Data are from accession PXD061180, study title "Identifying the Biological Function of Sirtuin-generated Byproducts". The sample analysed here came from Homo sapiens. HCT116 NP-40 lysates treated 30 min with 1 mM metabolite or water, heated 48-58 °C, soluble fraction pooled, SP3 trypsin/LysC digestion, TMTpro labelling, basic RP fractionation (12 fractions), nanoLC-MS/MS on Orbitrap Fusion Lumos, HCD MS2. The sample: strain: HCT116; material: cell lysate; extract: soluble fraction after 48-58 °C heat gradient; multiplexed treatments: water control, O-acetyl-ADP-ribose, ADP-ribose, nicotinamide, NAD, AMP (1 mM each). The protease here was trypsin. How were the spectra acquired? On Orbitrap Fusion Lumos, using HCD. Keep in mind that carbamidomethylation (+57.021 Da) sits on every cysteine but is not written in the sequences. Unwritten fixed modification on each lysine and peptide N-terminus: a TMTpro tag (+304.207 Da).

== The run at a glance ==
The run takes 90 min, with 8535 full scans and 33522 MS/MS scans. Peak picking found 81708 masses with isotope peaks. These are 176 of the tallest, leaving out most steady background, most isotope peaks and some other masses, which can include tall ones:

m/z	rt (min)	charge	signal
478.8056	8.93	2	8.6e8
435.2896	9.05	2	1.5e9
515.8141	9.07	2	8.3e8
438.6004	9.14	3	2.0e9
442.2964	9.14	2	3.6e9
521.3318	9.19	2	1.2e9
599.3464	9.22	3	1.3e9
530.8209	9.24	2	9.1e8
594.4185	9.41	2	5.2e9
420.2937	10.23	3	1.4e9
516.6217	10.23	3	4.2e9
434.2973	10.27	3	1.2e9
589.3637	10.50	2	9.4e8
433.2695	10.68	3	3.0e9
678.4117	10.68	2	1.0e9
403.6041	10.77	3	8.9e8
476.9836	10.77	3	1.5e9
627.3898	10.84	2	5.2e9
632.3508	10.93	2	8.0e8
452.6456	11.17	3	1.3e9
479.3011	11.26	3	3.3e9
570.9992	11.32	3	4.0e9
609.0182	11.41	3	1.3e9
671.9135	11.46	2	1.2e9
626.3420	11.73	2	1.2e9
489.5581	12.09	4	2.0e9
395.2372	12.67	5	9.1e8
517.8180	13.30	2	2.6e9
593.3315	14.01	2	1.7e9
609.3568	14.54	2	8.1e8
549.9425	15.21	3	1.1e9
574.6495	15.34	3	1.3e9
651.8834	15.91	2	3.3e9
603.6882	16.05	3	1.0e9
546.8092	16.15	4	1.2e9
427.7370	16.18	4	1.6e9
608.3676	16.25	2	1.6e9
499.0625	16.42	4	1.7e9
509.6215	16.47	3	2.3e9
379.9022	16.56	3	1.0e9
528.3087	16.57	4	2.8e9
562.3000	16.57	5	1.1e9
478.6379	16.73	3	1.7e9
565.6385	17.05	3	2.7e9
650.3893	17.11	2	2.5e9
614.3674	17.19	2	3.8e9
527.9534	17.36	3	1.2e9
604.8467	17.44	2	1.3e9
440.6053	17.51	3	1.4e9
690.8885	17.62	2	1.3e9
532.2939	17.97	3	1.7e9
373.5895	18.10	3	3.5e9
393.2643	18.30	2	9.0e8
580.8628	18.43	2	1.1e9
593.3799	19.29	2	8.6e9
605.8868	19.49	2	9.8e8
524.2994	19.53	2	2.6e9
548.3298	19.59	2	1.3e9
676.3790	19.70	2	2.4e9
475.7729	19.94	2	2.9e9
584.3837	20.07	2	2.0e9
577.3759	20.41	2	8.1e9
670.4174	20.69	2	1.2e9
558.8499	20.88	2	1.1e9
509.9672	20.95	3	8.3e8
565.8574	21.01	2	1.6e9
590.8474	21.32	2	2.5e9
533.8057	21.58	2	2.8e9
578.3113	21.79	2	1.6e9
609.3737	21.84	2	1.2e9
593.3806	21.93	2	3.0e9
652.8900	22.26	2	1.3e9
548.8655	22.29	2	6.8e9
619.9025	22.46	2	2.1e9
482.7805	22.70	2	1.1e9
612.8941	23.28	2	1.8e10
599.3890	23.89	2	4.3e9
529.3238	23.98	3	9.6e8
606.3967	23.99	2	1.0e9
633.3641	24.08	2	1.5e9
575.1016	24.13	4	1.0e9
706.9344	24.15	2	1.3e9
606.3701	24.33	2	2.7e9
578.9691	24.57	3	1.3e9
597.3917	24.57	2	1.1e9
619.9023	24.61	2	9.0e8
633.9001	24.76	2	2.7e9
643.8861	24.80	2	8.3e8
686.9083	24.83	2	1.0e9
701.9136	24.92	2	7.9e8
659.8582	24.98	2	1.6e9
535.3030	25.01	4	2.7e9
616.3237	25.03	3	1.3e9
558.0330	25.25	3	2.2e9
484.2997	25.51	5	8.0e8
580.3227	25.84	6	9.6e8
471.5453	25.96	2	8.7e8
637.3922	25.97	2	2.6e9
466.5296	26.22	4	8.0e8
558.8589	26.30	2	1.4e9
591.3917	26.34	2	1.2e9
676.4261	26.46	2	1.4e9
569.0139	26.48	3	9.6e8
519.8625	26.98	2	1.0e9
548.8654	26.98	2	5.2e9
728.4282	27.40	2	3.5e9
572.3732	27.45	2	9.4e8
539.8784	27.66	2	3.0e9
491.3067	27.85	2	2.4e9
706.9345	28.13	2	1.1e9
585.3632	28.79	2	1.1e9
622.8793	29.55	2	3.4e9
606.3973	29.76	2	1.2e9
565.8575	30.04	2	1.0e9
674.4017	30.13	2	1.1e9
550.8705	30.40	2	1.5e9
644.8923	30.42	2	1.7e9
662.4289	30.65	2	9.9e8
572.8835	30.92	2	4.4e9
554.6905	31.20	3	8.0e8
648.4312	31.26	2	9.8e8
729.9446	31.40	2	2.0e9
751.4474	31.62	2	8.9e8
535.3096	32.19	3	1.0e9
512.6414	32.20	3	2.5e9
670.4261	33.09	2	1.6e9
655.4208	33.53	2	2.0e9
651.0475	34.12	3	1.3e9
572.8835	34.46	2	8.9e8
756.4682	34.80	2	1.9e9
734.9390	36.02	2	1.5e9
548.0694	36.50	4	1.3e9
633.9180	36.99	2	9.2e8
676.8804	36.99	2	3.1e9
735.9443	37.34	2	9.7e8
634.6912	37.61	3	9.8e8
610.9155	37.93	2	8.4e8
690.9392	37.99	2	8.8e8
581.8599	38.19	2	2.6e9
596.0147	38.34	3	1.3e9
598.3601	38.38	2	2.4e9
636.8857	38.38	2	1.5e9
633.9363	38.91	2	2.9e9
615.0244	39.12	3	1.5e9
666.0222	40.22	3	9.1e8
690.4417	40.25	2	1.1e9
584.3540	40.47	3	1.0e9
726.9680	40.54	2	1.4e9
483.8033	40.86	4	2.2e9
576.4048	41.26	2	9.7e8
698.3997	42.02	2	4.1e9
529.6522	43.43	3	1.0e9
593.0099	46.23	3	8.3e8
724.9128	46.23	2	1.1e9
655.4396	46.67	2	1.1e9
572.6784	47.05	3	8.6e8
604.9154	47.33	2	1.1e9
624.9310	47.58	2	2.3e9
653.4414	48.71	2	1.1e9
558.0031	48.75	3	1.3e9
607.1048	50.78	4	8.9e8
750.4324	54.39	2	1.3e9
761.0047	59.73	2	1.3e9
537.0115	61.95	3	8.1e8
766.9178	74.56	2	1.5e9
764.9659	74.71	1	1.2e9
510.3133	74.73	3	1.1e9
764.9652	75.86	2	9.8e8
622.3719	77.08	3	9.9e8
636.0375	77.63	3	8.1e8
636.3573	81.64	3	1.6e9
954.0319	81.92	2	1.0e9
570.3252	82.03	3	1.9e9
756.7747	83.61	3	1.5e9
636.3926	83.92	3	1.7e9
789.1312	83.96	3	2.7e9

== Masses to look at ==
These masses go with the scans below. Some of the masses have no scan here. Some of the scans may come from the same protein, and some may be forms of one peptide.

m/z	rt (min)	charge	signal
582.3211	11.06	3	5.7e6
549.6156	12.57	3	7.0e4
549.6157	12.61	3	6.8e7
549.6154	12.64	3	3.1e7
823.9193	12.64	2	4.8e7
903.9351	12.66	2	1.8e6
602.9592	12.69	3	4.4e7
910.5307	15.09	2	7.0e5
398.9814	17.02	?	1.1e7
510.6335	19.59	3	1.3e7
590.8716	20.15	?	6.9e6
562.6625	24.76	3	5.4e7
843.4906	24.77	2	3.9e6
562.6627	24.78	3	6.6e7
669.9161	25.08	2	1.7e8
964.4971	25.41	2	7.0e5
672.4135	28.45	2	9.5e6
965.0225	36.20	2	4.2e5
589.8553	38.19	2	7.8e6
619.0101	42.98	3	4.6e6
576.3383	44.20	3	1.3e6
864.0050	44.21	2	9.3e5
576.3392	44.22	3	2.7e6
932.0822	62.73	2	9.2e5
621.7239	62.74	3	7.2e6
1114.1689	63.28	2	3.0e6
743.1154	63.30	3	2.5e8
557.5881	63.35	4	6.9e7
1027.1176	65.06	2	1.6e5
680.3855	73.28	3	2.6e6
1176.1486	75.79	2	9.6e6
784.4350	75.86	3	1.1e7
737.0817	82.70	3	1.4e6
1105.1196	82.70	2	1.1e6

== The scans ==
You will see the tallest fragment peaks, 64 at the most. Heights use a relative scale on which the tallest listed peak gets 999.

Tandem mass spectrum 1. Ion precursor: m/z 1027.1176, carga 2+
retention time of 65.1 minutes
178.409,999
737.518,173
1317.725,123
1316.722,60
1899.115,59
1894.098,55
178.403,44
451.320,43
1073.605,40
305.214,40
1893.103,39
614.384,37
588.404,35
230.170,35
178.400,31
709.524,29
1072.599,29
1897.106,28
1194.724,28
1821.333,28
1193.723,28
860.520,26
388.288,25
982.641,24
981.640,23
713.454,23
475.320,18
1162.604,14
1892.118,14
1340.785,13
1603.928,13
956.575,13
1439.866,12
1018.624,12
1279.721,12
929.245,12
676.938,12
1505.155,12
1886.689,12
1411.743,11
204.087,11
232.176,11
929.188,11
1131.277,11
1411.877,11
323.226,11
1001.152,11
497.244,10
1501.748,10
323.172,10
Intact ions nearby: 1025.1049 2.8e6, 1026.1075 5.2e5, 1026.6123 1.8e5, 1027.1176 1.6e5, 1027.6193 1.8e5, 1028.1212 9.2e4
Peak labels: [(451.320, "y1+ +K"), (614.384, "y2+ +Y"), (713.454, "y3+ +V"), (860.520, "y4+ +F"), (1072.599, "y6+ +PD"), (1316.722, "y8+ +PF"), (737.518, "b1+ +K"), (981.640, "b3+ +PF"), (1193.723, "b5+ +PD"), (1340.785, "b6+ +F"), (1439.866, "b7+ +V"), (709.524, "a1+"), (305.214, "whole tag"), (982.641, "b3+ M+1"), (1194.724, "b5+ M+1")]
Call: KPFPDFVYK
Match probability: 99%
Protein: Dihydropyrimidinase-related protein 2 (DPYSL2, Q16555)

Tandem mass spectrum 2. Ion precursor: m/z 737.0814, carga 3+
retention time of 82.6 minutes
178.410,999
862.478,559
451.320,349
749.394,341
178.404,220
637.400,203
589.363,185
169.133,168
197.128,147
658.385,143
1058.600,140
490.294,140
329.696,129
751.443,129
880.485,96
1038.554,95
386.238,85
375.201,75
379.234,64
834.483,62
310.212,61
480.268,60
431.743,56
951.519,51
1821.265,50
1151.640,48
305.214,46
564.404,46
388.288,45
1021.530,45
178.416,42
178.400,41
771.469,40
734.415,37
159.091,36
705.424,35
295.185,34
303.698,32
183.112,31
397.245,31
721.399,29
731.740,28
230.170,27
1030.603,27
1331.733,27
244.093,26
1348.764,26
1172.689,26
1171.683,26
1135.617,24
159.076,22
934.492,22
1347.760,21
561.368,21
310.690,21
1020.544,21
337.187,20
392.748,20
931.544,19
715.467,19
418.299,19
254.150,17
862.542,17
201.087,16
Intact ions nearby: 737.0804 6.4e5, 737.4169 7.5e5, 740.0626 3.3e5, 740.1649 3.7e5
Peak labels: [(451.320, "y1+ +K"), (637.400, "y2+ +W"), (751.443, "y3+ +N"), (880.485, "y4+ +E"), (951.519, "y5+ +A"), (1038.554, "y6+ +S"), (1151.640, "y7+ +I"), (1347.760, "y9+ +PV"), (490.294, "b2+ +GQ"), (589.363, "b3+ +V"), (749.394, "b4+ +C"), (862.478, "b5+ +L"), (1058.600, "b7+ +PV"), (1171.683, "b8+ +I"), (310.690, "y2-NH3++"), (734.415, "y3-NH3+"), (431.743, "y4-H2O++"), (934.492, "y5-NH3+"), (1020.544, "y6-H2O+"), (1021.530, "y6-NH3+"), (561.368, "a3+"), (721.399, "a4+"), (834.483, "a5+"), (1030.603, "a7+"), (159.076, "int SA"), (169.133, "int PV-CO"), (197.128, "int PV"), (201.087, "int AE"), (244.093, "int EN"), (310.212, "int LPV"), (397.245, "int PVIS"), (159.091, "imm W"), (305.214, "whole tag"), (1172.689, "b8+ M+1"), (1348.764, "y9+ M+1")]
Call: GQVCLPVISAENWK
Match probability: 99%
Protein: Ubiquitin-conjugating enzyme E2 L3 (UBE2L3, P68036) (or a close relative)

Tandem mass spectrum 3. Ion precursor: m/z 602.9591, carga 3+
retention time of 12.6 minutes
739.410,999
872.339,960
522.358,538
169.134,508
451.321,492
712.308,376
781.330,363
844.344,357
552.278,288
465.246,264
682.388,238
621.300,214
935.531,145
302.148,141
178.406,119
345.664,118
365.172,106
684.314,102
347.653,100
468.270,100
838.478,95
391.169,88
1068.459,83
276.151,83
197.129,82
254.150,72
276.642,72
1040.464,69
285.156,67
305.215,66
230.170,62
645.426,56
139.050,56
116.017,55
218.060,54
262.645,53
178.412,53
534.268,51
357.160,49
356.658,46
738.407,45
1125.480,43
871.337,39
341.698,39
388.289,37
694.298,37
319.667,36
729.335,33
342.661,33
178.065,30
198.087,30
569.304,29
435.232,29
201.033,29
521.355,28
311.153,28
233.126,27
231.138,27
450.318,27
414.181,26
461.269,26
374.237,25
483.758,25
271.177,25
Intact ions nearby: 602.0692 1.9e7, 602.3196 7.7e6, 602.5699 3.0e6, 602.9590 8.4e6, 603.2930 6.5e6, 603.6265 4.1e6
Peak labels: [(451.321, "y1+ +K"), (522.358, "y2+ +A"), (682.388, "y3+ +C"), (341.698, "y3++"), (739.410, "y4+ +G"), (838.478, "y5+ +V"), (935.531, "y6+ +P"), (468.270, "y6++"), (465.246, "b1+ +C"), (552.278, "b2+ +S"), (712.308, "b3+ +C"), (872.339, "b4+ +C"), (1068.459, "b6+ +PV"), (1125.480, "b7+ +G"), (534.268, "b2-H2O+"), (694.298, "b3-H2O+"), (684.314, "a3+"), (844.344, "a4+"), (1040.464, "a6+"), (169.134, "int PV-CO"), (197.129, "int PV"), (218.060, "int GC"), (254.150, "int PVG"), (357.160, "int CPV"), (414.181, "int CPVG"), (305.215, "whole tag")]
Call: CSCCPVGCAK
Match probability: 99%
Protein: Metallothionein-1E (MT1E, P04732) (or a close relative)

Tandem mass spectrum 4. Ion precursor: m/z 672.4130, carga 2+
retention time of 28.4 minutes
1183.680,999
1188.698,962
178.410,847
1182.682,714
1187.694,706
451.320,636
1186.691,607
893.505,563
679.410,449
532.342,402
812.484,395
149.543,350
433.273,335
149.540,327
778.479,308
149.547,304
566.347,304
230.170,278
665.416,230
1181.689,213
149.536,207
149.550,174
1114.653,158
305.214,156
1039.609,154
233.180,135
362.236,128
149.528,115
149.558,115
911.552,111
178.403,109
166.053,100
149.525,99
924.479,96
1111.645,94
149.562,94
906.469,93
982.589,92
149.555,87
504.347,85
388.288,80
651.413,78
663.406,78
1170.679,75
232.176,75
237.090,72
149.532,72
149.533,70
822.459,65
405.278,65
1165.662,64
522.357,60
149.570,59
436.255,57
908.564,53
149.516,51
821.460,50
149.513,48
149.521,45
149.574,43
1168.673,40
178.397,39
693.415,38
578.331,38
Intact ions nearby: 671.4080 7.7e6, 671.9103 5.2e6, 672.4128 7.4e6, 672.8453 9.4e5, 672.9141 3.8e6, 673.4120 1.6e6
Peak labels: [(451.320, "y1+ +K"), (566.347, "y2+ +D"), (665.416, "y3+ +V"), (812.484, "y4+ +F"), (911.552, "y5+ +V"), (982.589, "y6+ +A"), (362.236, "b1+ +G"), (433.273, "b2+ +A"), (532.342, "b3+ +V"), (679.410, "b4+ +F"), (778.479, "b5+ +V"), (893.505, "b6+ +D"), (405.278, "a2+"), (504.347, "a3+"), (651.413, "a4+"), (663.406, "parent-H2O++"), (305.214, "whole tag")]
Call: GAVFVDK
Match probability: 99%
Protein: Trafficking protein particle complex subunit 12 (TRAPPC12, Q8WVT3)

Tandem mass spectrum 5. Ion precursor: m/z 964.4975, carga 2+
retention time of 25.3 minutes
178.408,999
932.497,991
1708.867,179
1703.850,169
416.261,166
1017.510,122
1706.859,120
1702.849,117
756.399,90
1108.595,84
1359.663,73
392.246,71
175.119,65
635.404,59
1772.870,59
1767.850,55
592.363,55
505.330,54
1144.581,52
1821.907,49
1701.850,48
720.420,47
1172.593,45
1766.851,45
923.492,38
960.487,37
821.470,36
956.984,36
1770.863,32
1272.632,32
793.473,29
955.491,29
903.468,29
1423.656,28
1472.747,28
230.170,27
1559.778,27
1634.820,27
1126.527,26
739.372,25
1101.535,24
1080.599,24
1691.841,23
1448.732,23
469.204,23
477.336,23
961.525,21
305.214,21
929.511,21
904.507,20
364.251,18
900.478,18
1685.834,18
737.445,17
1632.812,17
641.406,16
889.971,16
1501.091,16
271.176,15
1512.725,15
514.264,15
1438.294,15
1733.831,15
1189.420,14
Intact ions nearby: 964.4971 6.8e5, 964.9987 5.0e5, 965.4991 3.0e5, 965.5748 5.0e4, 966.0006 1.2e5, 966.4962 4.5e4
Peak labels: [(175.119, "y1+ +R"), (416.261, "y3+ +QI"), (756.399, "y6+ +PQD"), (903.468, "y7+ +F"), (960.487, "y8+ +G"), (1423.656, "y12+"), (392.246, "b1+ +S"), (505.330, "b2+ +L"), (592.363, "b3+ +S"), (720.420, "b4+ +Q"), (821.470, "b5+ +T"), (1172.593, "b8+ +M(+15.99)GF"), (1512.725, "b11+ +PQD"), (271.176, "y2-NH3+"), (514.264, "y4-NH3+"), (739.372, "y6-NH3+"), (1144.581, "y10-CH4SO+"), (1272.632, "y11-CH4SO+"), (1359.663, "y12-CH4SO+"), (1472.747, "y13-CH4SO+"), (904.507, "b6-CH4SO+"), (961.525, "b7-CH4SO+"), (1108.595, "b8-CH4SO+"), (1448.732, "b11-CH4SO+"), (364.251, "a1+"), (477.336, "a2+"), (793.473, "a5+"), (932.497, "parent-CH4SO++"), (955.491, "parent-H2O++"), (305.214, "whole tag")]
Call: SLSQTM(+15.99)GFPQDQIR
Match probability: 99%
Protein: Ubiquitin carboxyl-terminal hydrolase 7 (USP7, Q93009)

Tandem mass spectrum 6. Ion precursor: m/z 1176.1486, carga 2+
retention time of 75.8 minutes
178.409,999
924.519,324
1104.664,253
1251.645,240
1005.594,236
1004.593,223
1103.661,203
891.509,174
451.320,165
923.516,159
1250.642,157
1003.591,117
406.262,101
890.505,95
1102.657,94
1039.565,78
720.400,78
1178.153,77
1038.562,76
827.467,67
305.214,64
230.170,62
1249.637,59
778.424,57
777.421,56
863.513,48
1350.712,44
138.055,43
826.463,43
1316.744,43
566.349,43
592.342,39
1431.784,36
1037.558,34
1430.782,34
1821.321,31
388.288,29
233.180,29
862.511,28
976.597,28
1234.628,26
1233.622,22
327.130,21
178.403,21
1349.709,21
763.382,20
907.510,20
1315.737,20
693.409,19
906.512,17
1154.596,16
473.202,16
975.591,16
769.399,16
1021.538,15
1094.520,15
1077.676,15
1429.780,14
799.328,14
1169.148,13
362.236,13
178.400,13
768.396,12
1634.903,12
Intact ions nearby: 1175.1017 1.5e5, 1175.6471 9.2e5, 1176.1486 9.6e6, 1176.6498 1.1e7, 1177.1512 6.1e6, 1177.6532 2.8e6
Peak labels: [(451.320, "y1+ +K"), (566.349, "y2+ +D"), (826.463, "y4+ +PY"), (923.516, "y5+ +P"), (1037.558, "y6+ +N"), (1249.637, "y8+ +PD"), (406.262, "b1+ +T"), (592.342, "b2+ +W"), (720.400, "b3+ +Q"), (777.421, "b4+ +G"), (890.505, "b5+ +L"), (1003.591, "b6+ +I"), (1102.657, "b7+ +V"), (862.511, "a5+"), (975.591, "a6+"), (327.130, "int PDN"), (473.202, "int PPYD"), (305.214, "whole tag")]
Call: TWQGLIVPDNPPYDK
Match probability: 99%
Protein: Ubiquitin-conjugating enzyme E2 L3 (UBE2L3, P68036)

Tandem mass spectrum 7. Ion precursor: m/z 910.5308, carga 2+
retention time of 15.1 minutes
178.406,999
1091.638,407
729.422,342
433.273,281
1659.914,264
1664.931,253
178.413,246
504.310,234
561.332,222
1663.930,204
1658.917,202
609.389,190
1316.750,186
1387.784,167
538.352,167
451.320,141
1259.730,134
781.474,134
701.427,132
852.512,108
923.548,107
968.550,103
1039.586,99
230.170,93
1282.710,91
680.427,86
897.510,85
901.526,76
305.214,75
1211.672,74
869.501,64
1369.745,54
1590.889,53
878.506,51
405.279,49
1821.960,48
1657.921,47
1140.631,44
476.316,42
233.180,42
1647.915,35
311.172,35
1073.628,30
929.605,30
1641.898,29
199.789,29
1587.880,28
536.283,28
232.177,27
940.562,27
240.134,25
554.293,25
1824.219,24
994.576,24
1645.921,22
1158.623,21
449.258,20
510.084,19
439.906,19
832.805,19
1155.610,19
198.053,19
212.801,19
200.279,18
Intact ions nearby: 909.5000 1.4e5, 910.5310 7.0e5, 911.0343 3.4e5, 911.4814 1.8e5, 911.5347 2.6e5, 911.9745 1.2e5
Peak labels: [(451.320, "y1+ +K"), (538.352, "y2+ +S"), (609.389, "y3+ +A"), (680.427, "y4+ +A"), (781.474, "y5+ +T"), (852.512, "y6+ +A"), (923.548, "y7+ +A"), (1091.638, "y9+ +PA"), (1259.730, "y11+ +PA"), (1316.750, "y12+ +G"), (1387.784, "y13+ +A"), (433.273, "b1+ +Q"), (504.310, "b2+ +A"), (561.332, "b3+ +G"), (729.422, "b5+ +PA"), (897.510, "b7+ +PA"), (968.550, "b8+ +A"), (1039.586, "b9+ +A"), (1140.631, "b10+ +T"), (1211.672, "b11+ +A"), (1282.710, "b12+ +A"), (1369.745, "b13+ +S"), (1073.628, "y9-H2O+"), (405.279, "a1+"), (476.316, "a2+"), (701.427, "a5+"), (901.526, "parent-H2O++"), (240.134, "int APA"), (311.172, "int APAA"), (305.214, "whole tag")]
Call: QAGPAPAAATAASK
Match probability: 99%
Protein: Death-inducer obliterator 1 (DIDO1, Q9BTC0)

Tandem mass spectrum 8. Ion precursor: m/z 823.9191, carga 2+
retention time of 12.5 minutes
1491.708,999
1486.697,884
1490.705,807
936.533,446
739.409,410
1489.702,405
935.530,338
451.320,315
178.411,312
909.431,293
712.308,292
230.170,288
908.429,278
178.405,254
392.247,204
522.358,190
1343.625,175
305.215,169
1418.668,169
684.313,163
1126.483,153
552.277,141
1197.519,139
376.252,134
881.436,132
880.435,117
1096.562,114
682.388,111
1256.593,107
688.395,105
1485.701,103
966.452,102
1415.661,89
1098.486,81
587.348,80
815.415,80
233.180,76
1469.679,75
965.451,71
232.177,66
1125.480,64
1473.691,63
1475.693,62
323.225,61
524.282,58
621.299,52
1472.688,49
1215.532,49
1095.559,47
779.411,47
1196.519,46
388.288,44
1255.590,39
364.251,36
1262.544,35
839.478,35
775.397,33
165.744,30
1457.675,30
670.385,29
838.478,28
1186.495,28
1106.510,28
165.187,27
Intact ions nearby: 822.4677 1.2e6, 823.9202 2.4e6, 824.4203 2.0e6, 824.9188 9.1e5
Relative to scan 3, this peptide measures about 160.03 Da lighter. Recurring here: that scan's y1+, y2+, y3+, y4+, y5+ and y6+. Moved by the same mass: that scan's b2+ to 392.247 (b1+ here), b3+ to 552.277 (b2+ here), b4+ to 712.308 (b3+ here), b6+ to 908.429 (b5+ here), b7+ to 965.451 (b6+ here).
Peak labels: [(451.320, "y1+ +K"), (522.358, "y2+ +A"), (682.388, "y3+ +C"), (739.409, "y4+ +G"), (838.478, "y5+ +V"), (935.530, "y6+ +P"), (1095.559, "y7+ +C"), (1255.590, "y8+ +C"), (392.247, "b1+ +S"), (552.277, "b2+ +C"), (712.308, "b3+ +C"), (908.429, "b5+ +PV"), (965.451, "b6+ +G"), (1125.480, "b7+ +C"), (1196.519, "b8+ +A"), (364.251, "a1+"), (524.282, "a2+"), (684.313, "a3+"), (880.435, "a5+"), (305.215, "whole tag"), (909.431, "b5+ M+1")]
Call: SCCPVGCAK
Match probability: 99%
Protein: Metallothionein-1E (MT1E, P04732) (or a close relative)

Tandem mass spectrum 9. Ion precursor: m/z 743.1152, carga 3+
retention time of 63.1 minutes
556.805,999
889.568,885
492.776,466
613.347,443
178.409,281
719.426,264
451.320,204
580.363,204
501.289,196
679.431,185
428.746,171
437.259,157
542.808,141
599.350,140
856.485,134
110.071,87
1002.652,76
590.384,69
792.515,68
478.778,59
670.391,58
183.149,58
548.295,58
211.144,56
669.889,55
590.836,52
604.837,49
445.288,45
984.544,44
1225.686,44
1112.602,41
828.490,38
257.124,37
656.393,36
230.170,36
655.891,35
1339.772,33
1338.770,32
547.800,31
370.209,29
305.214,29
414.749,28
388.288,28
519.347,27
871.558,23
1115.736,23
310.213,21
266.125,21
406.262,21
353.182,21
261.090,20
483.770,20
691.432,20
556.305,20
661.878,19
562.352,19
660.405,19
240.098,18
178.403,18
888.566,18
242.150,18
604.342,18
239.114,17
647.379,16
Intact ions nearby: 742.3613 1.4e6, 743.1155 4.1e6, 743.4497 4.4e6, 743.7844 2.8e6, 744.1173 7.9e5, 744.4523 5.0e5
Peak labels: [(451.320, "y1+ +K"), (580.363, "y2+ +E"), (679.431, "y3+ +V"), (792.515, "y4+ +L"), (889.568, "y5+ +P"), (445.288, "y5++"), (1002.652, "y6+ +I"), (1115.736, "y7+ +L"), (406.262, "b1+ +T"), (519.347, "b2+ +L"), (590.384, "b3+ +A"), (719.426, "b4+ +E"), (856.485, "b5+ +H"), (428.746, "b5++"), (984.544, "b6+ +Q"), (492.776, "b6++"), (1112.602, "b7+ +Q"), (556.805, "b7++"), (1225.686, "b8+ +L"), (613.347, "b8++"), (1338.770, "b9+ +I"), (669.889, "b9++"), (562.352, "y2-H2O+"), (871.558, "y5-H2O+"), (483.770, "b6-H2O++"), (547.800, "b7-H2O++"), (548.295, "b7-NH3++"), (604.342, "b8-H2O++"), (604.837, "b8-NH3++"), (691.432, "a4+"), (828.490, "a5+"), (183.149, "int IP-CO"), (211.144, "int IP"), (242.150, "int QL"), (257.124, "int QQ"), (266.125, "int HQ"), (310.213, "int PLV"), (370.209, "int QQL"), (110.071, "imm H"), (305.214, "whole tag"), (670.391, "b9++ M+1"), (1339.772, "b9+ M+1")]
Call: TLAEHQQLIPLVEK
Match probability: 99%
Protein: Ubiquitin carboxyl-terminal hydrolase isozyme L5 (UCHL5, Q9Y5K5)

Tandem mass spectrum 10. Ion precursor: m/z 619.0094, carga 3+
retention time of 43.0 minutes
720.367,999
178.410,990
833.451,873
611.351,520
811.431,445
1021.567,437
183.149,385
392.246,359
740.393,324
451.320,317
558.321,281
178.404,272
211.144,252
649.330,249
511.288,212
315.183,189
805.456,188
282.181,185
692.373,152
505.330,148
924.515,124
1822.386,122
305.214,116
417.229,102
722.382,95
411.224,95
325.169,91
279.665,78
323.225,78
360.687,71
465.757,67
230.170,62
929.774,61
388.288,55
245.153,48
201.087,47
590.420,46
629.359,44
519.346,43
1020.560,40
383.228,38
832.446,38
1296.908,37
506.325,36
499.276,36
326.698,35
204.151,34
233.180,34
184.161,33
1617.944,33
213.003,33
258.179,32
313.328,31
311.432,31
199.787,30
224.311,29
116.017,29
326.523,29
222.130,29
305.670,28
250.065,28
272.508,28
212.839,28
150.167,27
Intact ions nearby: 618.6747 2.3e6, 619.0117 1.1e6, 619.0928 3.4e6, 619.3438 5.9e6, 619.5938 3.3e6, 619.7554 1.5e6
Peak labels: [(451.320, "y1+ +K"), (611.351, "y2+ +C"), (740.393, "y3+ +E"), (811.431, "y4+ +A"), (924.515, "y5+ +L"), (1021.567, "y6+ +P"), (511.288, "y6++"), (392.246, "b1+ +S"), (649.330, "b3+ +PC"), (720.367, "b4+ +A"), (833.451, "b5+ +L"), (722.382, "y3-H2O+"), (692.373, "a4+"), (805.456, "a5+"), (183.149, "int LP-CO"), (201.087, "int AE"), (211.144, "int LP"), (282.181, "int ALP"), (411.224, "int PLAE"), (305.214, "whole tag")]
Call: SPCALPLAECK picked at isotope +1
Match probability: 99%
Protein: Phosphatidylinositol-3,5-bisphosphate 3-phosphatase MTMR3 (MTMR3, Q13615)

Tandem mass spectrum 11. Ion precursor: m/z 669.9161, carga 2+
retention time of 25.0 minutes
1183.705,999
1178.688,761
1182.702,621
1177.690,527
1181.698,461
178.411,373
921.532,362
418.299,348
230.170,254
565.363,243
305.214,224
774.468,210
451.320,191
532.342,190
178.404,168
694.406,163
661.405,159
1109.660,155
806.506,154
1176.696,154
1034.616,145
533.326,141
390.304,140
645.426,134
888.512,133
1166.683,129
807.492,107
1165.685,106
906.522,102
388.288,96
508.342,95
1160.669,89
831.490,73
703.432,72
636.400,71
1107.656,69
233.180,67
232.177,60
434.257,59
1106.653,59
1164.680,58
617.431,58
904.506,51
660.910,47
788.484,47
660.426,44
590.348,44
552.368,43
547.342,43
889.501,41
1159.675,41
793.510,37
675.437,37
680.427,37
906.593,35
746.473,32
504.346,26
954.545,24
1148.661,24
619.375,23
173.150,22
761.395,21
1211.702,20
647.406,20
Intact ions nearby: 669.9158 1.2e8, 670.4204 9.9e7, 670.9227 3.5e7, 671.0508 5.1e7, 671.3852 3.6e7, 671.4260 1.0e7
Peak labels: [(451.320, "y1+ +K"), (508.342, "y2+ +G"), (636.400, "y3+ +Q"), (806.506, "y5+ +GL"), (921.532, "y6+ +D"), (418.299, "b1+ +L"), (533.326, "b2+ +D"), (590.348, "b3+ +G"), (703.432, "b4+ +L"), (831.490, "b5+ +Q"), (888.512, "b6+ +G"), (619.375, "y3-NH3+"), (904.506, "y6-NH3+"), (390.304, "a1+"), (675.437, "a4+"), (660.910, "parent-H2O++"), (661.405, "parent-NH3++"), (305.214, "whole tag")]
Call: LDGLQGK
Match probability: 98%
Protein: Trafficking protein particle complex subunit 12 (TRAPPC12, Q8WVT3)

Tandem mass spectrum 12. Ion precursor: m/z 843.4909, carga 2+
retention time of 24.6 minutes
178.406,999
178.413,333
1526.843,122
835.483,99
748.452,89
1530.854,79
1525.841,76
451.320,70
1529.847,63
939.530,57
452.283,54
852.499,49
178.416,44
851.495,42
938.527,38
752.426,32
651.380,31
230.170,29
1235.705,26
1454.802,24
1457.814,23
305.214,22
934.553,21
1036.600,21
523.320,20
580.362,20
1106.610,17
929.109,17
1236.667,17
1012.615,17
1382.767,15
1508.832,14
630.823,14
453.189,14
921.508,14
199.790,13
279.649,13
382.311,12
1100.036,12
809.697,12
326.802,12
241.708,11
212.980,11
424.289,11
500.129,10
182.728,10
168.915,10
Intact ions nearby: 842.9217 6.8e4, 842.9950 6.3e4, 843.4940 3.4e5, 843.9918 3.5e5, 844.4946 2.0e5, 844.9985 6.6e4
Peak labels: [(451.320, "y1+ +K"), (580.362, "y2+ +E"), (748.452, "y4+ +PA"), (835.483, "y5+ +S"), (934.553, "y6+ +V"), (452.283, "b1+ +F"), (523.320, "b2+ +A"), (651.380, "b3+ +Q"), (752.426, "b4+ +T"), (851.495, "b5+ +V"), (938.527, "b6+ +S"), (1106.610, "b8+ +PA"), (921.508, "b6-NH3+"), (424.289, "a1+"), (305.214, "whole tag")]
Call: FAQTVSPAEK
Match probability: 99%
Protein: Fascin (FSCN1, Q16658)

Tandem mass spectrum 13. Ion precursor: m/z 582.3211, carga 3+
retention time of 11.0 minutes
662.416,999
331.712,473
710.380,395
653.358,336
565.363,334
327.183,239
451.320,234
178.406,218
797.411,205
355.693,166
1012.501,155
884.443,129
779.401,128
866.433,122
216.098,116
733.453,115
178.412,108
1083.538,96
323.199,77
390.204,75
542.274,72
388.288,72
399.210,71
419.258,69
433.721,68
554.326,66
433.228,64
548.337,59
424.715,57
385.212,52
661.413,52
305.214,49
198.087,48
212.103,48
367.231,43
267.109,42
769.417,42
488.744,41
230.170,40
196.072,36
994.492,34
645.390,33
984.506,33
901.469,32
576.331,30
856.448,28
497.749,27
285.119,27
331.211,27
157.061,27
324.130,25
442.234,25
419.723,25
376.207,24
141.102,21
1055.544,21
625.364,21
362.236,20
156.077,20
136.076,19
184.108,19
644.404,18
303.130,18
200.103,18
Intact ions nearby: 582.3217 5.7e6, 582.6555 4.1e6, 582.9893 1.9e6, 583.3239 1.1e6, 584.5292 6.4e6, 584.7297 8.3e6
Peak labels: [(451.320, "y1+ +K"), (565.363, "y2+ +N"), (662.416, "y3+ +P"), (331.712, "y3++"), (733.453, "y4+ +A"), (367.231, "y4++"), (362.236, "b1+ +G"), (419.258, "b2+ +G"), (653.358, "b4+ +YA"), (710.380, "b5+ +G"), (797.411, "b6+ +S"), (884.443, "b7+ +S"), (1012.501, "b8+ +Q"), (1083.538, "b9+ +A"), (548.337, "y2-NH3+"), (644.404, "y3-H2O+"), (645.390, "y3-NH3+"), (323.199, "y3-NH3++"), (779.401, "b6-H2O+"), (866.433, "b7-H2O+"), (994.492, "b8-H2O+"), (554.326, "a3+"), (625.364, "a4+"), (769.417, "a6+"), (856.448, "a7+"), (984.506, "a8+"), (1055.544, "a9+"), (184.108, "int PN-CO"), (198.087, "int SQ-H2O"), (200.103, "int QA"), (212.103, "int PN"), (216.098, "int SQ"), (285.119, "int SSQ-H2O"), (303.130, "int SSQ"), (136.076, "imm Y"), (305.214, "whole tag")]
Call: GGYAGSSQAPNK
Match probability: 99%
Protein: Ubiquitin-associated protein 2 (UBAP2, Q5T6F2)

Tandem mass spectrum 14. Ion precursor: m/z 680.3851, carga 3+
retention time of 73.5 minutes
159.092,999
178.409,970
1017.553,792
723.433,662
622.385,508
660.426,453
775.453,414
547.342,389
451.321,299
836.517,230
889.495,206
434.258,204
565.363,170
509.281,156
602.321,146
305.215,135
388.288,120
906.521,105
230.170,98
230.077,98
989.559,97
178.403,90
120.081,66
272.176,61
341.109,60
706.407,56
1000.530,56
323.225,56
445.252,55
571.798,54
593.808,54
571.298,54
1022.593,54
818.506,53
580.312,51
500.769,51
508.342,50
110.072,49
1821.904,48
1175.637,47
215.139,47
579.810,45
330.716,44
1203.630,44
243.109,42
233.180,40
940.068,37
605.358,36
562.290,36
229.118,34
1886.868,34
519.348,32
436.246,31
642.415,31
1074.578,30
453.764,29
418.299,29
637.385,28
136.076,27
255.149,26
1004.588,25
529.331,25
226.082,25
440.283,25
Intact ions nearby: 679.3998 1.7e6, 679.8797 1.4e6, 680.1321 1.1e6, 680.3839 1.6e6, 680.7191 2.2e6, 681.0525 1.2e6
Peak labels: [(451.321, "y1+ +K"), (565.363, "y2+ +N"), (622.385, "y3+ +G"), (723.433, "y4+ +T"), (836.517, "y5+ +L"), (1022.593, "y6+ +W"), (434.258, "b1+ +E"), (547.342, "b2+ +L"), (660.426, "b3+ +L"), (775.453, "b4+ +D"), (889.495, "b5+ +N"), (1017.553, "b6+ +Q"), (1203.630, "b7+ +W"), (605.358, "y3-NH3+"), (706.407, "y4-NH3+"), (818.506, "y5-H2O+"), (1004.588, "y6-H2O+"), (529.331, "b2-H2O+"), (642.415, "b3-H2O+"), (1000.530, "b6-NH3+"), (519.348, "a2+"), (989.559, "a6+"), (1175.637, "a7+"), (215.139, "int LT"), (229.118, "int LD"), (230.077, "int DN"), (243.109, "int NQ"), (159.092, "imm W"), (305.215, "whole tag")]
Call: ELLDNQWLTGNK
Match probability: 99%
Protein: Serine/threonine-protein kinase 33 (STK33, Q9BYT3)

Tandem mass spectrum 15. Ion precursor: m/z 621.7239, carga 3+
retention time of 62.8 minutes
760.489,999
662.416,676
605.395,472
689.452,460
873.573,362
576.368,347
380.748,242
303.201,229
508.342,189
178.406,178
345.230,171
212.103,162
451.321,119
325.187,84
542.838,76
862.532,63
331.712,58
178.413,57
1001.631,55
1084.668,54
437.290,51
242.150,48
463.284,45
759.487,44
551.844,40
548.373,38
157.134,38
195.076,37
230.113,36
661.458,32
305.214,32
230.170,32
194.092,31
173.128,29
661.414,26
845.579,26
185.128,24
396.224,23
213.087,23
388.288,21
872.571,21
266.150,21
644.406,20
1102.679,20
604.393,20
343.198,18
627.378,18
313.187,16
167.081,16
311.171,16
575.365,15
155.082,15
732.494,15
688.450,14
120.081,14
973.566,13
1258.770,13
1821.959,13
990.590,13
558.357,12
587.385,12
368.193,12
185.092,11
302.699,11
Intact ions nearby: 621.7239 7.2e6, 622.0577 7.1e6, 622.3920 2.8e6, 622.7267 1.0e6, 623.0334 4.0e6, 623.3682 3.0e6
Peak labels: [(451.321, "y1+ +K"), (508.342, "y2+ +G"), (605.395, "y3+ +P"), (303.201, "y3++"), (662.416, "y4+ +G"), (331.712, "y4++"), (862.532, "y6+ +TV"), (990.590, "y7+ +Q"), (644.406, "y10++ +IAI"), (463.284, "b2+ +GT"), (576.368, "b3+ +L"), (689.452, "b4+ +I"), (760.489, "b5+ +A"), (873.573, "b6+ +I"), (1001.631, "b7+ +Q"), (1102.679, "b8+ +T"), (1258.770, "b10+ +VG"), (587.385, "y3-H2O+"), (973.566, "y7-NH3+"), (558.357, "b3-H2O+"), (1084.668, "b8-H2O+"), (548.373, "a3+"), (661.458, "a4+"), (732.494, "a5+"), (845.579, "a6+"), (155.082, "int GP"), (157.134, "int IA-CO"), (185.128, "int IA"), (212.103, "int GPG"), (230.113, "int QT"), (242.150, "int IQ"), (311.171, "int VGPG"), (313.187, "int AIQ"), (325.187, "int IQT-H2O"), (343.198, "int IQT"), (305.214, "whole tag")]
Call: GTLIAIQTVGPGK
Match probability: 99%
Protein: Histone-lysine N-methyltransferase SETDB1 (SETDB1, Q15047)

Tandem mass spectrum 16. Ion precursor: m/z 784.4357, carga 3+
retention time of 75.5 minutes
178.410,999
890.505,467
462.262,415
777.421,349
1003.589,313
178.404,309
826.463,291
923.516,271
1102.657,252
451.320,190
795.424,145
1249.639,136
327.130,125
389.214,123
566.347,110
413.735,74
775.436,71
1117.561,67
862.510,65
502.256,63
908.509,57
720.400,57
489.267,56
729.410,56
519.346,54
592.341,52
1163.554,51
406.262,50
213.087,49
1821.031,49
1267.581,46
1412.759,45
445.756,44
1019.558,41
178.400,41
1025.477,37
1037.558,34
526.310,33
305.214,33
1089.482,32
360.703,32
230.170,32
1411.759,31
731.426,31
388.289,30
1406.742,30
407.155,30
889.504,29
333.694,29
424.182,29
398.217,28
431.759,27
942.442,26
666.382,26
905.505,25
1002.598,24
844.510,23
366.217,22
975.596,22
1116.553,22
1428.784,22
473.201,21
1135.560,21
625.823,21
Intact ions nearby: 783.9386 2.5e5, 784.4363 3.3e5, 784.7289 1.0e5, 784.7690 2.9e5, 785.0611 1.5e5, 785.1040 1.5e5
Same neutral mass as scan 6, in a different charge state and at about the same time. Recurring here: scan 6's b6+, b7+, y1+, y2+, y4+, y5+, y6+ and y8+.
Peak labels: [(451.320, "y1+ +K"), (566.347, "y2+ +D"), (729.410, "y3+ +Y"), (826.463, "y4+ +P"), (413.735, "y4++"), (923.516, "y5+ +P"), (462.262, "y5++"), (1037.558, "y6+ +N"), (1249.639, "y8+ +PD"), (406.262, "b1+ +T"), (592.341, "b2+ +W"), (720.400, "b3+ +Q"), (777.421, "b4+ +G"), (890.505, "b5+ +L"), (1003.589, "b6+ +I"), (1102.657, "b7+ +V"), (1428.784, "b10+ +PDN"), (905.505, "y5-H2O+"), (1019.558, "y6-H2O+"), (1135.560, "y7-NH3+"), (1411.759, "b10-NH3+"), (862.510, "a5+"), (975.596, "a6+"), (213.087, "int PD"), (327.130, "int PDN"), (424.182, "int PDNP"), (473.201, "int PPYD"), (305.214, "whole tag"), (1412.759, "b10-NH3+ M+1")]
Call: TWQGLIVPDNPPYDK
Match probability: 99%
Protein: Ubiquitin-conjugating enzyme E2 L3 (UBE2L3, P68036)

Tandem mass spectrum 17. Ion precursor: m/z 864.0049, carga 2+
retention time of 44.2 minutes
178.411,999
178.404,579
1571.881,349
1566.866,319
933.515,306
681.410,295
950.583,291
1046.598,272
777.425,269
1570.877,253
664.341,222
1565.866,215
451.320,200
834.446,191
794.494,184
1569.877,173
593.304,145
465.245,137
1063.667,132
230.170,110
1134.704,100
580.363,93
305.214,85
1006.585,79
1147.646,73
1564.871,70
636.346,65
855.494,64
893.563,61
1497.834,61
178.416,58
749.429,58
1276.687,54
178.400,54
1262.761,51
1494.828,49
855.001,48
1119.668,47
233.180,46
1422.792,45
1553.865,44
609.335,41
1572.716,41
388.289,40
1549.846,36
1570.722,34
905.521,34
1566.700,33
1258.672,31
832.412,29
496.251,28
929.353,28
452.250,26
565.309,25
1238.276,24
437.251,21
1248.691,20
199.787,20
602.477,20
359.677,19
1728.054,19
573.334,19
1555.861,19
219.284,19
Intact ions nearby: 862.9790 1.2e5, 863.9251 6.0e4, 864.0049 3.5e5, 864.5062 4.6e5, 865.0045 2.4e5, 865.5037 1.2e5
Peak labels: [(451.320, "y1+ +K"), (580.363, "y2+ +E"), (681.410, "y3+ +T"), (794.494, "y4+ +I"), (893.563, "y5+ +V"), (950.583, "y6+ +G"), (1063.667, "y7+ +L"), (1134.704, "y8+ +A"), (1262.761, "y9+ +Q"), (465.245, "b1+ +C"), (593.304, "b2+ +Q"), (664.341, "b3+ +A"), (777.425, "b4+ +L"), (834.446, "b5+ +G"), (933.515, "b6+ +V"), (1046.598, "b7+ +I"), (1147.646, "b8+ +T"), (1276.687, "b9+ +E"), (1258.672, "b9-H2O+"), (437.251, "a1+"), (565.309, "a2+"), (636.346, "a3+"), (749.429, "a4+"), (905.521, "a6+"), (1248.691, "a9+"), (855.001, "parent-H2O++"), (855.494, "parent-NH3++"), (305.214, "whole tag")]
Call: CQALGVITEK
Match probability: 99%
Protein: GTPase Era, mitochondrial (ERAL1, O75616)

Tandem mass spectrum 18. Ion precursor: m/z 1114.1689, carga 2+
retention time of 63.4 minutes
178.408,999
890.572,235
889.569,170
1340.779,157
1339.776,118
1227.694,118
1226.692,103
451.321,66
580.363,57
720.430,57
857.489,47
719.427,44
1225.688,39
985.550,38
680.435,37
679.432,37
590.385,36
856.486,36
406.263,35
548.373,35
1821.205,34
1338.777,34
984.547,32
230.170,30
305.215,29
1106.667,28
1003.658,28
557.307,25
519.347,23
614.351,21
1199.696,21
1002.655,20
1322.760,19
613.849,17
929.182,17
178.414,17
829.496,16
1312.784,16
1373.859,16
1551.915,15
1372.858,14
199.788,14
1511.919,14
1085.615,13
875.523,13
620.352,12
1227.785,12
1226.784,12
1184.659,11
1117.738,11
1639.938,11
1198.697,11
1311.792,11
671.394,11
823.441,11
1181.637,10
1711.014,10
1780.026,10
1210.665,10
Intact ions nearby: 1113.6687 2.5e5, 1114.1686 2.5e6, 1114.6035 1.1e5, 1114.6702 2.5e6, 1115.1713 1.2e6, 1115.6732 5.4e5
The same neutral mass as scan 9, in a different charge state and at about the same time. Shared peaks include scan 9's b6+, b8+, b9+, y1+, y2+, y3+, y5+ and y6+.
Peak labels: [(451.321, "y1+ +K"), (580.363, "y2+ +E"), (679.432, "y3+ +V"), (889.569, "y5+ +PL"), (1002.655, "y6+ +I"), (406.263, "b1+ +T"), (519.347, "b2+ +L"), (590.385, "b3+ +A"), (719.427, "b4+ +E"), (856.486, "b5+ +H"), (984.547, "b6+ +Q"), (1225.688, "b8+ +QL"), (1338.777, "b9+ +I"), (305.215, "whole tag"), (985.550, "b6+ M+1")]
Call: TLAEHQQLIPLVEK
Match probability: 99%
Protein: Ubiquitin carboxyl-terminal hydrolase isozyme L5 (UCHL5, Q9Y5K5)

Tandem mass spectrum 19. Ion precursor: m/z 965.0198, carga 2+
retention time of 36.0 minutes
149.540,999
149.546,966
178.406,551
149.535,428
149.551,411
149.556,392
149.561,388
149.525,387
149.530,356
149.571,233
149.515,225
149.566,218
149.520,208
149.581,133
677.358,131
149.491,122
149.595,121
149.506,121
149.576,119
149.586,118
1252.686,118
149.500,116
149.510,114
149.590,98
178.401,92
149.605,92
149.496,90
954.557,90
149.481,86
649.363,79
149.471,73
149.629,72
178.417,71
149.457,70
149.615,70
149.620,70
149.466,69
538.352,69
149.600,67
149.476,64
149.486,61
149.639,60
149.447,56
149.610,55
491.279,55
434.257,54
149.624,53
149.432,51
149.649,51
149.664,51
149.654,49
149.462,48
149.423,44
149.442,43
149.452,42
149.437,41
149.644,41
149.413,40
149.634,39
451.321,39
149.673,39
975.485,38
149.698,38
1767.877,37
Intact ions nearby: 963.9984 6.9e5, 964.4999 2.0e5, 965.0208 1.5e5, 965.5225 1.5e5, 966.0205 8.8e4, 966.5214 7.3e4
Peak labels: [(451.321, "y1+ +K"), (538.352, "y2+ +S"), (954.557, "y6+"), (1252.686, "y9+ +PNS"), (434.257, "b1+ +E"), (491.279, "b2+ +G"), (677.358, "b3+ +W"), (975.485, "b6+ +PNS"), (649.363, "a3+")]
Call: EGWPNSPYGVSK
Match probability: 90%
Protein: Carbonyl reductase [NADPH] 3 (CBR3, O75828)

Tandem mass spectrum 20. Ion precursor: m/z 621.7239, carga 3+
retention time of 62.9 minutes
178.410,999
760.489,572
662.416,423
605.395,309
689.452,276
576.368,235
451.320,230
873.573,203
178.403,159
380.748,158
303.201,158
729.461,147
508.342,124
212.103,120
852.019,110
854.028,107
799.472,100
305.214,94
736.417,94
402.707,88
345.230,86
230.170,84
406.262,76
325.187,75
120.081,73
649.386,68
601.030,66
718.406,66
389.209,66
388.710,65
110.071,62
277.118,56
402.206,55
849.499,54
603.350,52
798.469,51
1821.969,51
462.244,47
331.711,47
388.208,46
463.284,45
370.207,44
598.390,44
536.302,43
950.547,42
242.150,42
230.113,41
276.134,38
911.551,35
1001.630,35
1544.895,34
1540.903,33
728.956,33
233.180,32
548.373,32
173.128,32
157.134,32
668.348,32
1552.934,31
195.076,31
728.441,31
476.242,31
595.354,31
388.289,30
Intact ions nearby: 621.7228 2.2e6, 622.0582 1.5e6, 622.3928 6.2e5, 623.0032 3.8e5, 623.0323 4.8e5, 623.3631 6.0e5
The same precursor as scan 15 and at about the same time. Recurring here: that scan's b6+, b7+, y1+, y2+, y3+, y3++, y4+ and y4++.
Peak labels: [(451.320, "y1+ +K"), (508.342, "y2+ +G"), (605.395, "y3+ +P"), (303.201, "y3++"), (662.416, "y4+ +G"), (331.711, "y4++"), (463.284, "b2+ +GT"), (576.368, "b3+ +L"), (689.452, "b4+ +I"), (760.489, "b5+ +A"), (873.573, "b6+ +I"), (1001.630, "b7+ +Q"), (548.373, "a3+"), (212.103, "int GPG"), (305.214, "whole tag")]
Call: GTLIAIQTVGPGK
Match probability: 98%
Protein: Histone-lysine N-methyltransferase SETDB1 (SETDB1, Q15047)

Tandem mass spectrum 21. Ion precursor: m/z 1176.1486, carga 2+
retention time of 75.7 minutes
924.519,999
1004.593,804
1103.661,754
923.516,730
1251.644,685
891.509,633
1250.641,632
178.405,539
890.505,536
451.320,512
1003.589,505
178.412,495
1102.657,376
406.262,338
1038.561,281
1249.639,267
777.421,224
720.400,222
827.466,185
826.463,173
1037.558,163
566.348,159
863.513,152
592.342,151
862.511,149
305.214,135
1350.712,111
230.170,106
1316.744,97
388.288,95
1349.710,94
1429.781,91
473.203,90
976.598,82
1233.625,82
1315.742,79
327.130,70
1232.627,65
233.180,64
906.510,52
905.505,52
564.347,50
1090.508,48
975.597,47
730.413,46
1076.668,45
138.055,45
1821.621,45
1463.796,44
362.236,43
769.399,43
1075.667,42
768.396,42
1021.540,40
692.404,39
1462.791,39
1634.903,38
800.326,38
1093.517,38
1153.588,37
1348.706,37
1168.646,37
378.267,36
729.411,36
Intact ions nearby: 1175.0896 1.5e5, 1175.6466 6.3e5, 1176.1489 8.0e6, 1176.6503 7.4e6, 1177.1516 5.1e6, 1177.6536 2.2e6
Same precursor as scan 6 and at about the same time. Shared peaks include that scan's b6+, b7+, y1+, y2+, y4+, y5+, y6+ and y8+.
Peak labels: [(451.320, "y1+ +K"), (566.348, "y2+ +D"), (729.411, "y3+ +Y"), (826.463, "y4+ +P"), (923.516, "y5+ +P"), (1037.558, "y6+ +N"), (1249.639, "y8+ +PD"), (1348.706, "y9+ +V"), (406.262, "b1+ +T"), (592.342, "b2+ +W"), (720.400, "b3+ +Q"), (777.421, "b4+ +G"), (890.505, "b5+ +L"), (1003.589, "b6+ +I"), (1102.657, "b7+ +V"), (905.505, "y5-H2O+"), (378.267, "a1+"), (564.347, "a2+"), (692.404, "a3+"), (862.511, "a5+"), (975.597, "a6+"), (327.130, "int PDN"), (473.203, "int PPYD"), (305.214, "whole tag"), (863.513, "a5+ M+1"), (906.510, "y5-H2O+ M+1")]
Call: TWQGLIVPDNPPYDK
Match probability: 99%
Protein: Ubiquitin-conjugating enzyme E2 L3 (UBE2L3, P68036)

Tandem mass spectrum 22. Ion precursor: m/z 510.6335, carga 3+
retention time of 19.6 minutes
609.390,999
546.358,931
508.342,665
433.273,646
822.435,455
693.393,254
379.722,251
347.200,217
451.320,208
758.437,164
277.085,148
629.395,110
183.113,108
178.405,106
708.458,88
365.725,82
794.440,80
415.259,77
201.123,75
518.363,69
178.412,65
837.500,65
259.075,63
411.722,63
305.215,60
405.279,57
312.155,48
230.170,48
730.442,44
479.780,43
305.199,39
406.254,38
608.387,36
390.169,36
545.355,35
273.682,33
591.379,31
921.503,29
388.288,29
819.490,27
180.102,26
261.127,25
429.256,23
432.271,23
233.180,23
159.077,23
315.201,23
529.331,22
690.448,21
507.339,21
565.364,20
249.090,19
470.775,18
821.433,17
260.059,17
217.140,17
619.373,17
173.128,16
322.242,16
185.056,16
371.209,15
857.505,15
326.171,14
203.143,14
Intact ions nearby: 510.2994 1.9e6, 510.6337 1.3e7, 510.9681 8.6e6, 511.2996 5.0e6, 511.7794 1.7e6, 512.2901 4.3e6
Peak labels: [(451.320, "y1+ +K"), (508.342, "y2+ +G"), (609.390, "y3+ +T"), (305.199, "y3++"), (708.458, "y4+ +V"), (837.500, "y5+ +E"), (433.273, "b1+ +Q"), (546.358, "b2+ +L"), (693.393, "b3+ +M(+15.99)"), (822.435, "b4+ +E"), (921.503, "b5+ +V"), (591.379, "y3-H2O+"), (690.448, "y4-H2O+"), (819.490, "y5-H2O+"), (529.331, "b2-NH3+"), (629.395, "b3-CH4SO+"), (758.437, "b4-CH4SO+"), (857.505, "b5-CH4SO+"), (405.279, "a1+"), (518.363, "a2+"), (794.440, "a4+"), (159.077, "int TG"), (173.128, "int VT-CO"), (183.113, "int VT-H2O"), (201.123, "int VT"), (249.090, "int M(+15.99)E-CO"), (259.075, "int M(+15.99)E-H2O"), (261.127, "int LM(+15.99)"), (277.085, "int M(+15.99)E"), (390.169, "int LM(+15.99)E"), (305.215, "whole tag")]
Call: QLM(+15.99)EVTGK
Match probability: 99%
Protein: Ubiquitin-associated protein 2 (UBAP2, Q5T6F2)

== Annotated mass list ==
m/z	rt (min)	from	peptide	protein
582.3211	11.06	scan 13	GGYAGSSQAPNK	UBAP2
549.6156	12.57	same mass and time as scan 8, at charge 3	SCCPVGCAK	MT1E (or a close relative)
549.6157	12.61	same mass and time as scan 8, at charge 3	SCCPVGCAK	MT1E (or a close relative)
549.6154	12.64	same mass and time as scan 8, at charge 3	SCCPVGCAK	MT1E (or a close relative)
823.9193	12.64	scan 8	SCCPVGCAK	MT1E (or a close relative)
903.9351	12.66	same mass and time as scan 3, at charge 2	CSCCPVGCAK	MT1E (or a close relative)
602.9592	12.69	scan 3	CSCCPVGCAK	MT1E (or a close relative)
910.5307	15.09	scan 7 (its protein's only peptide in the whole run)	QAGPAPAAATAASK	DIDO1 (rests on one peptide)
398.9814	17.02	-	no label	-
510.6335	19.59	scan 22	QLM(+15.99)EVTGK	UBAP2
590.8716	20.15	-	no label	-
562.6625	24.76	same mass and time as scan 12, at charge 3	FAQTVSPAEK	FSCN1
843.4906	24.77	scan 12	FAQTVSPAEK	FSCN1
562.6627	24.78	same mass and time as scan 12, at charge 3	FAQTVSPAEK	FSCN1
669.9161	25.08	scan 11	LDGLQGK	TRAPPC12
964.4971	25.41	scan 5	SLSQTM(+15.99)GFPQDQIR	USP7
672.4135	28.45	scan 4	GAVFVDK	TRAPPC12
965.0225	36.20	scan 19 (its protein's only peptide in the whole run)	EGWPNSPYGVSK	CBR3 (rests on one peptide)
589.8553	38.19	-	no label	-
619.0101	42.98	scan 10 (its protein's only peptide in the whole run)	SPCALPLAECK picked at isotope +1	MTMR3 (rests on one peptide)
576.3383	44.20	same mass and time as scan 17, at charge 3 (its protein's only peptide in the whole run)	CQALGVITEK	ERAL1 (rests on one peptide)
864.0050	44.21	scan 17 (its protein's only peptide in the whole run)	CQALGVITEK	ERAL1 (rests on one peptide)
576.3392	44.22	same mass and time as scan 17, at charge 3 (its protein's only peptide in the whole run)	CQALGVITEK	ERAL1 (rests on one peptide)
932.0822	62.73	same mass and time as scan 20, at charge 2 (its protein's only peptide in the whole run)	GTLIAIQTVGPGK	SETDB1 (rests on one peptide)
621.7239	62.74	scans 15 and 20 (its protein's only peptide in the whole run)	GTLIAIQTVGPGK	SETDB1 (rests on one peptide)
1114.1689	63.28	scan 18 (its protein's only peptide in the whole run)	TLAEHQQLIPLVEK	UCHL5 (rests on one peptide)
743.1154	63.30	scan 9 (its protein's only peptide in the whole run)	TLAEHQQLIPLVEK	UCHL5 (rests on one peptide)
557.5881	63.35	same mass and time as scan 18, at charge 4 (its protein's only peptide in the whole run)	TLAEHQQLIPLVEK	UCHL5 (rests on one peptide)
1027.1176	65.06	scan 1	KPFPDFVYK	DPYSL2
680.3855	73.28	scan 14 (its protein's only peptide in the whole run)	ELLDNQWLTGNK	STK33 (rests on one peptide)
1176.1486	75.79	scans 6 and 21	TWQGLIVPDNPPYDK	UBE2L3
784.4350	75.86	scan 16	TWQGLIVPDNPPYDK	UBE2L3
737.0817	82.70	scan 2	GQVCLPVISAENWK	UBE2L3 (or a close relative)
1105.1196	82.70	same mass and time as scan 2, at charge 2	GQVCLPVISAENWK	UBE2L3 (or a close relative)

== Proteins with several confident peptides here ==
- Scans 2, 6, 16 and 21: 2 peptides of Ubiquitin-conjugating enzyme E2 L3 (UBE2L3, P68036). These scans cover residues 34-48 and 83-96 of its 154 residues. 1 of the peptides could also come from a close relative.
- Scans 3 and 8: 2 peptides of Metallothionein-1E (MT1E, P04732). These scans cover residues 34-43 of its 61 residues. Each could also come from a close relative.
- Scans 4 and 11: 2 peptides of Trafficking protein particle complex subunit 12 (TRAPPC12, Q8WVT3). These scans cover residues 329-335 and 613-619 of its 735 residues.
- Scans 13 and 22: 2 peptides of Ubiquitin-associated protein 2 (UBAP2, Q5T6F2). These scans cover residues 59-66 and 982-993 of its 1119 residues.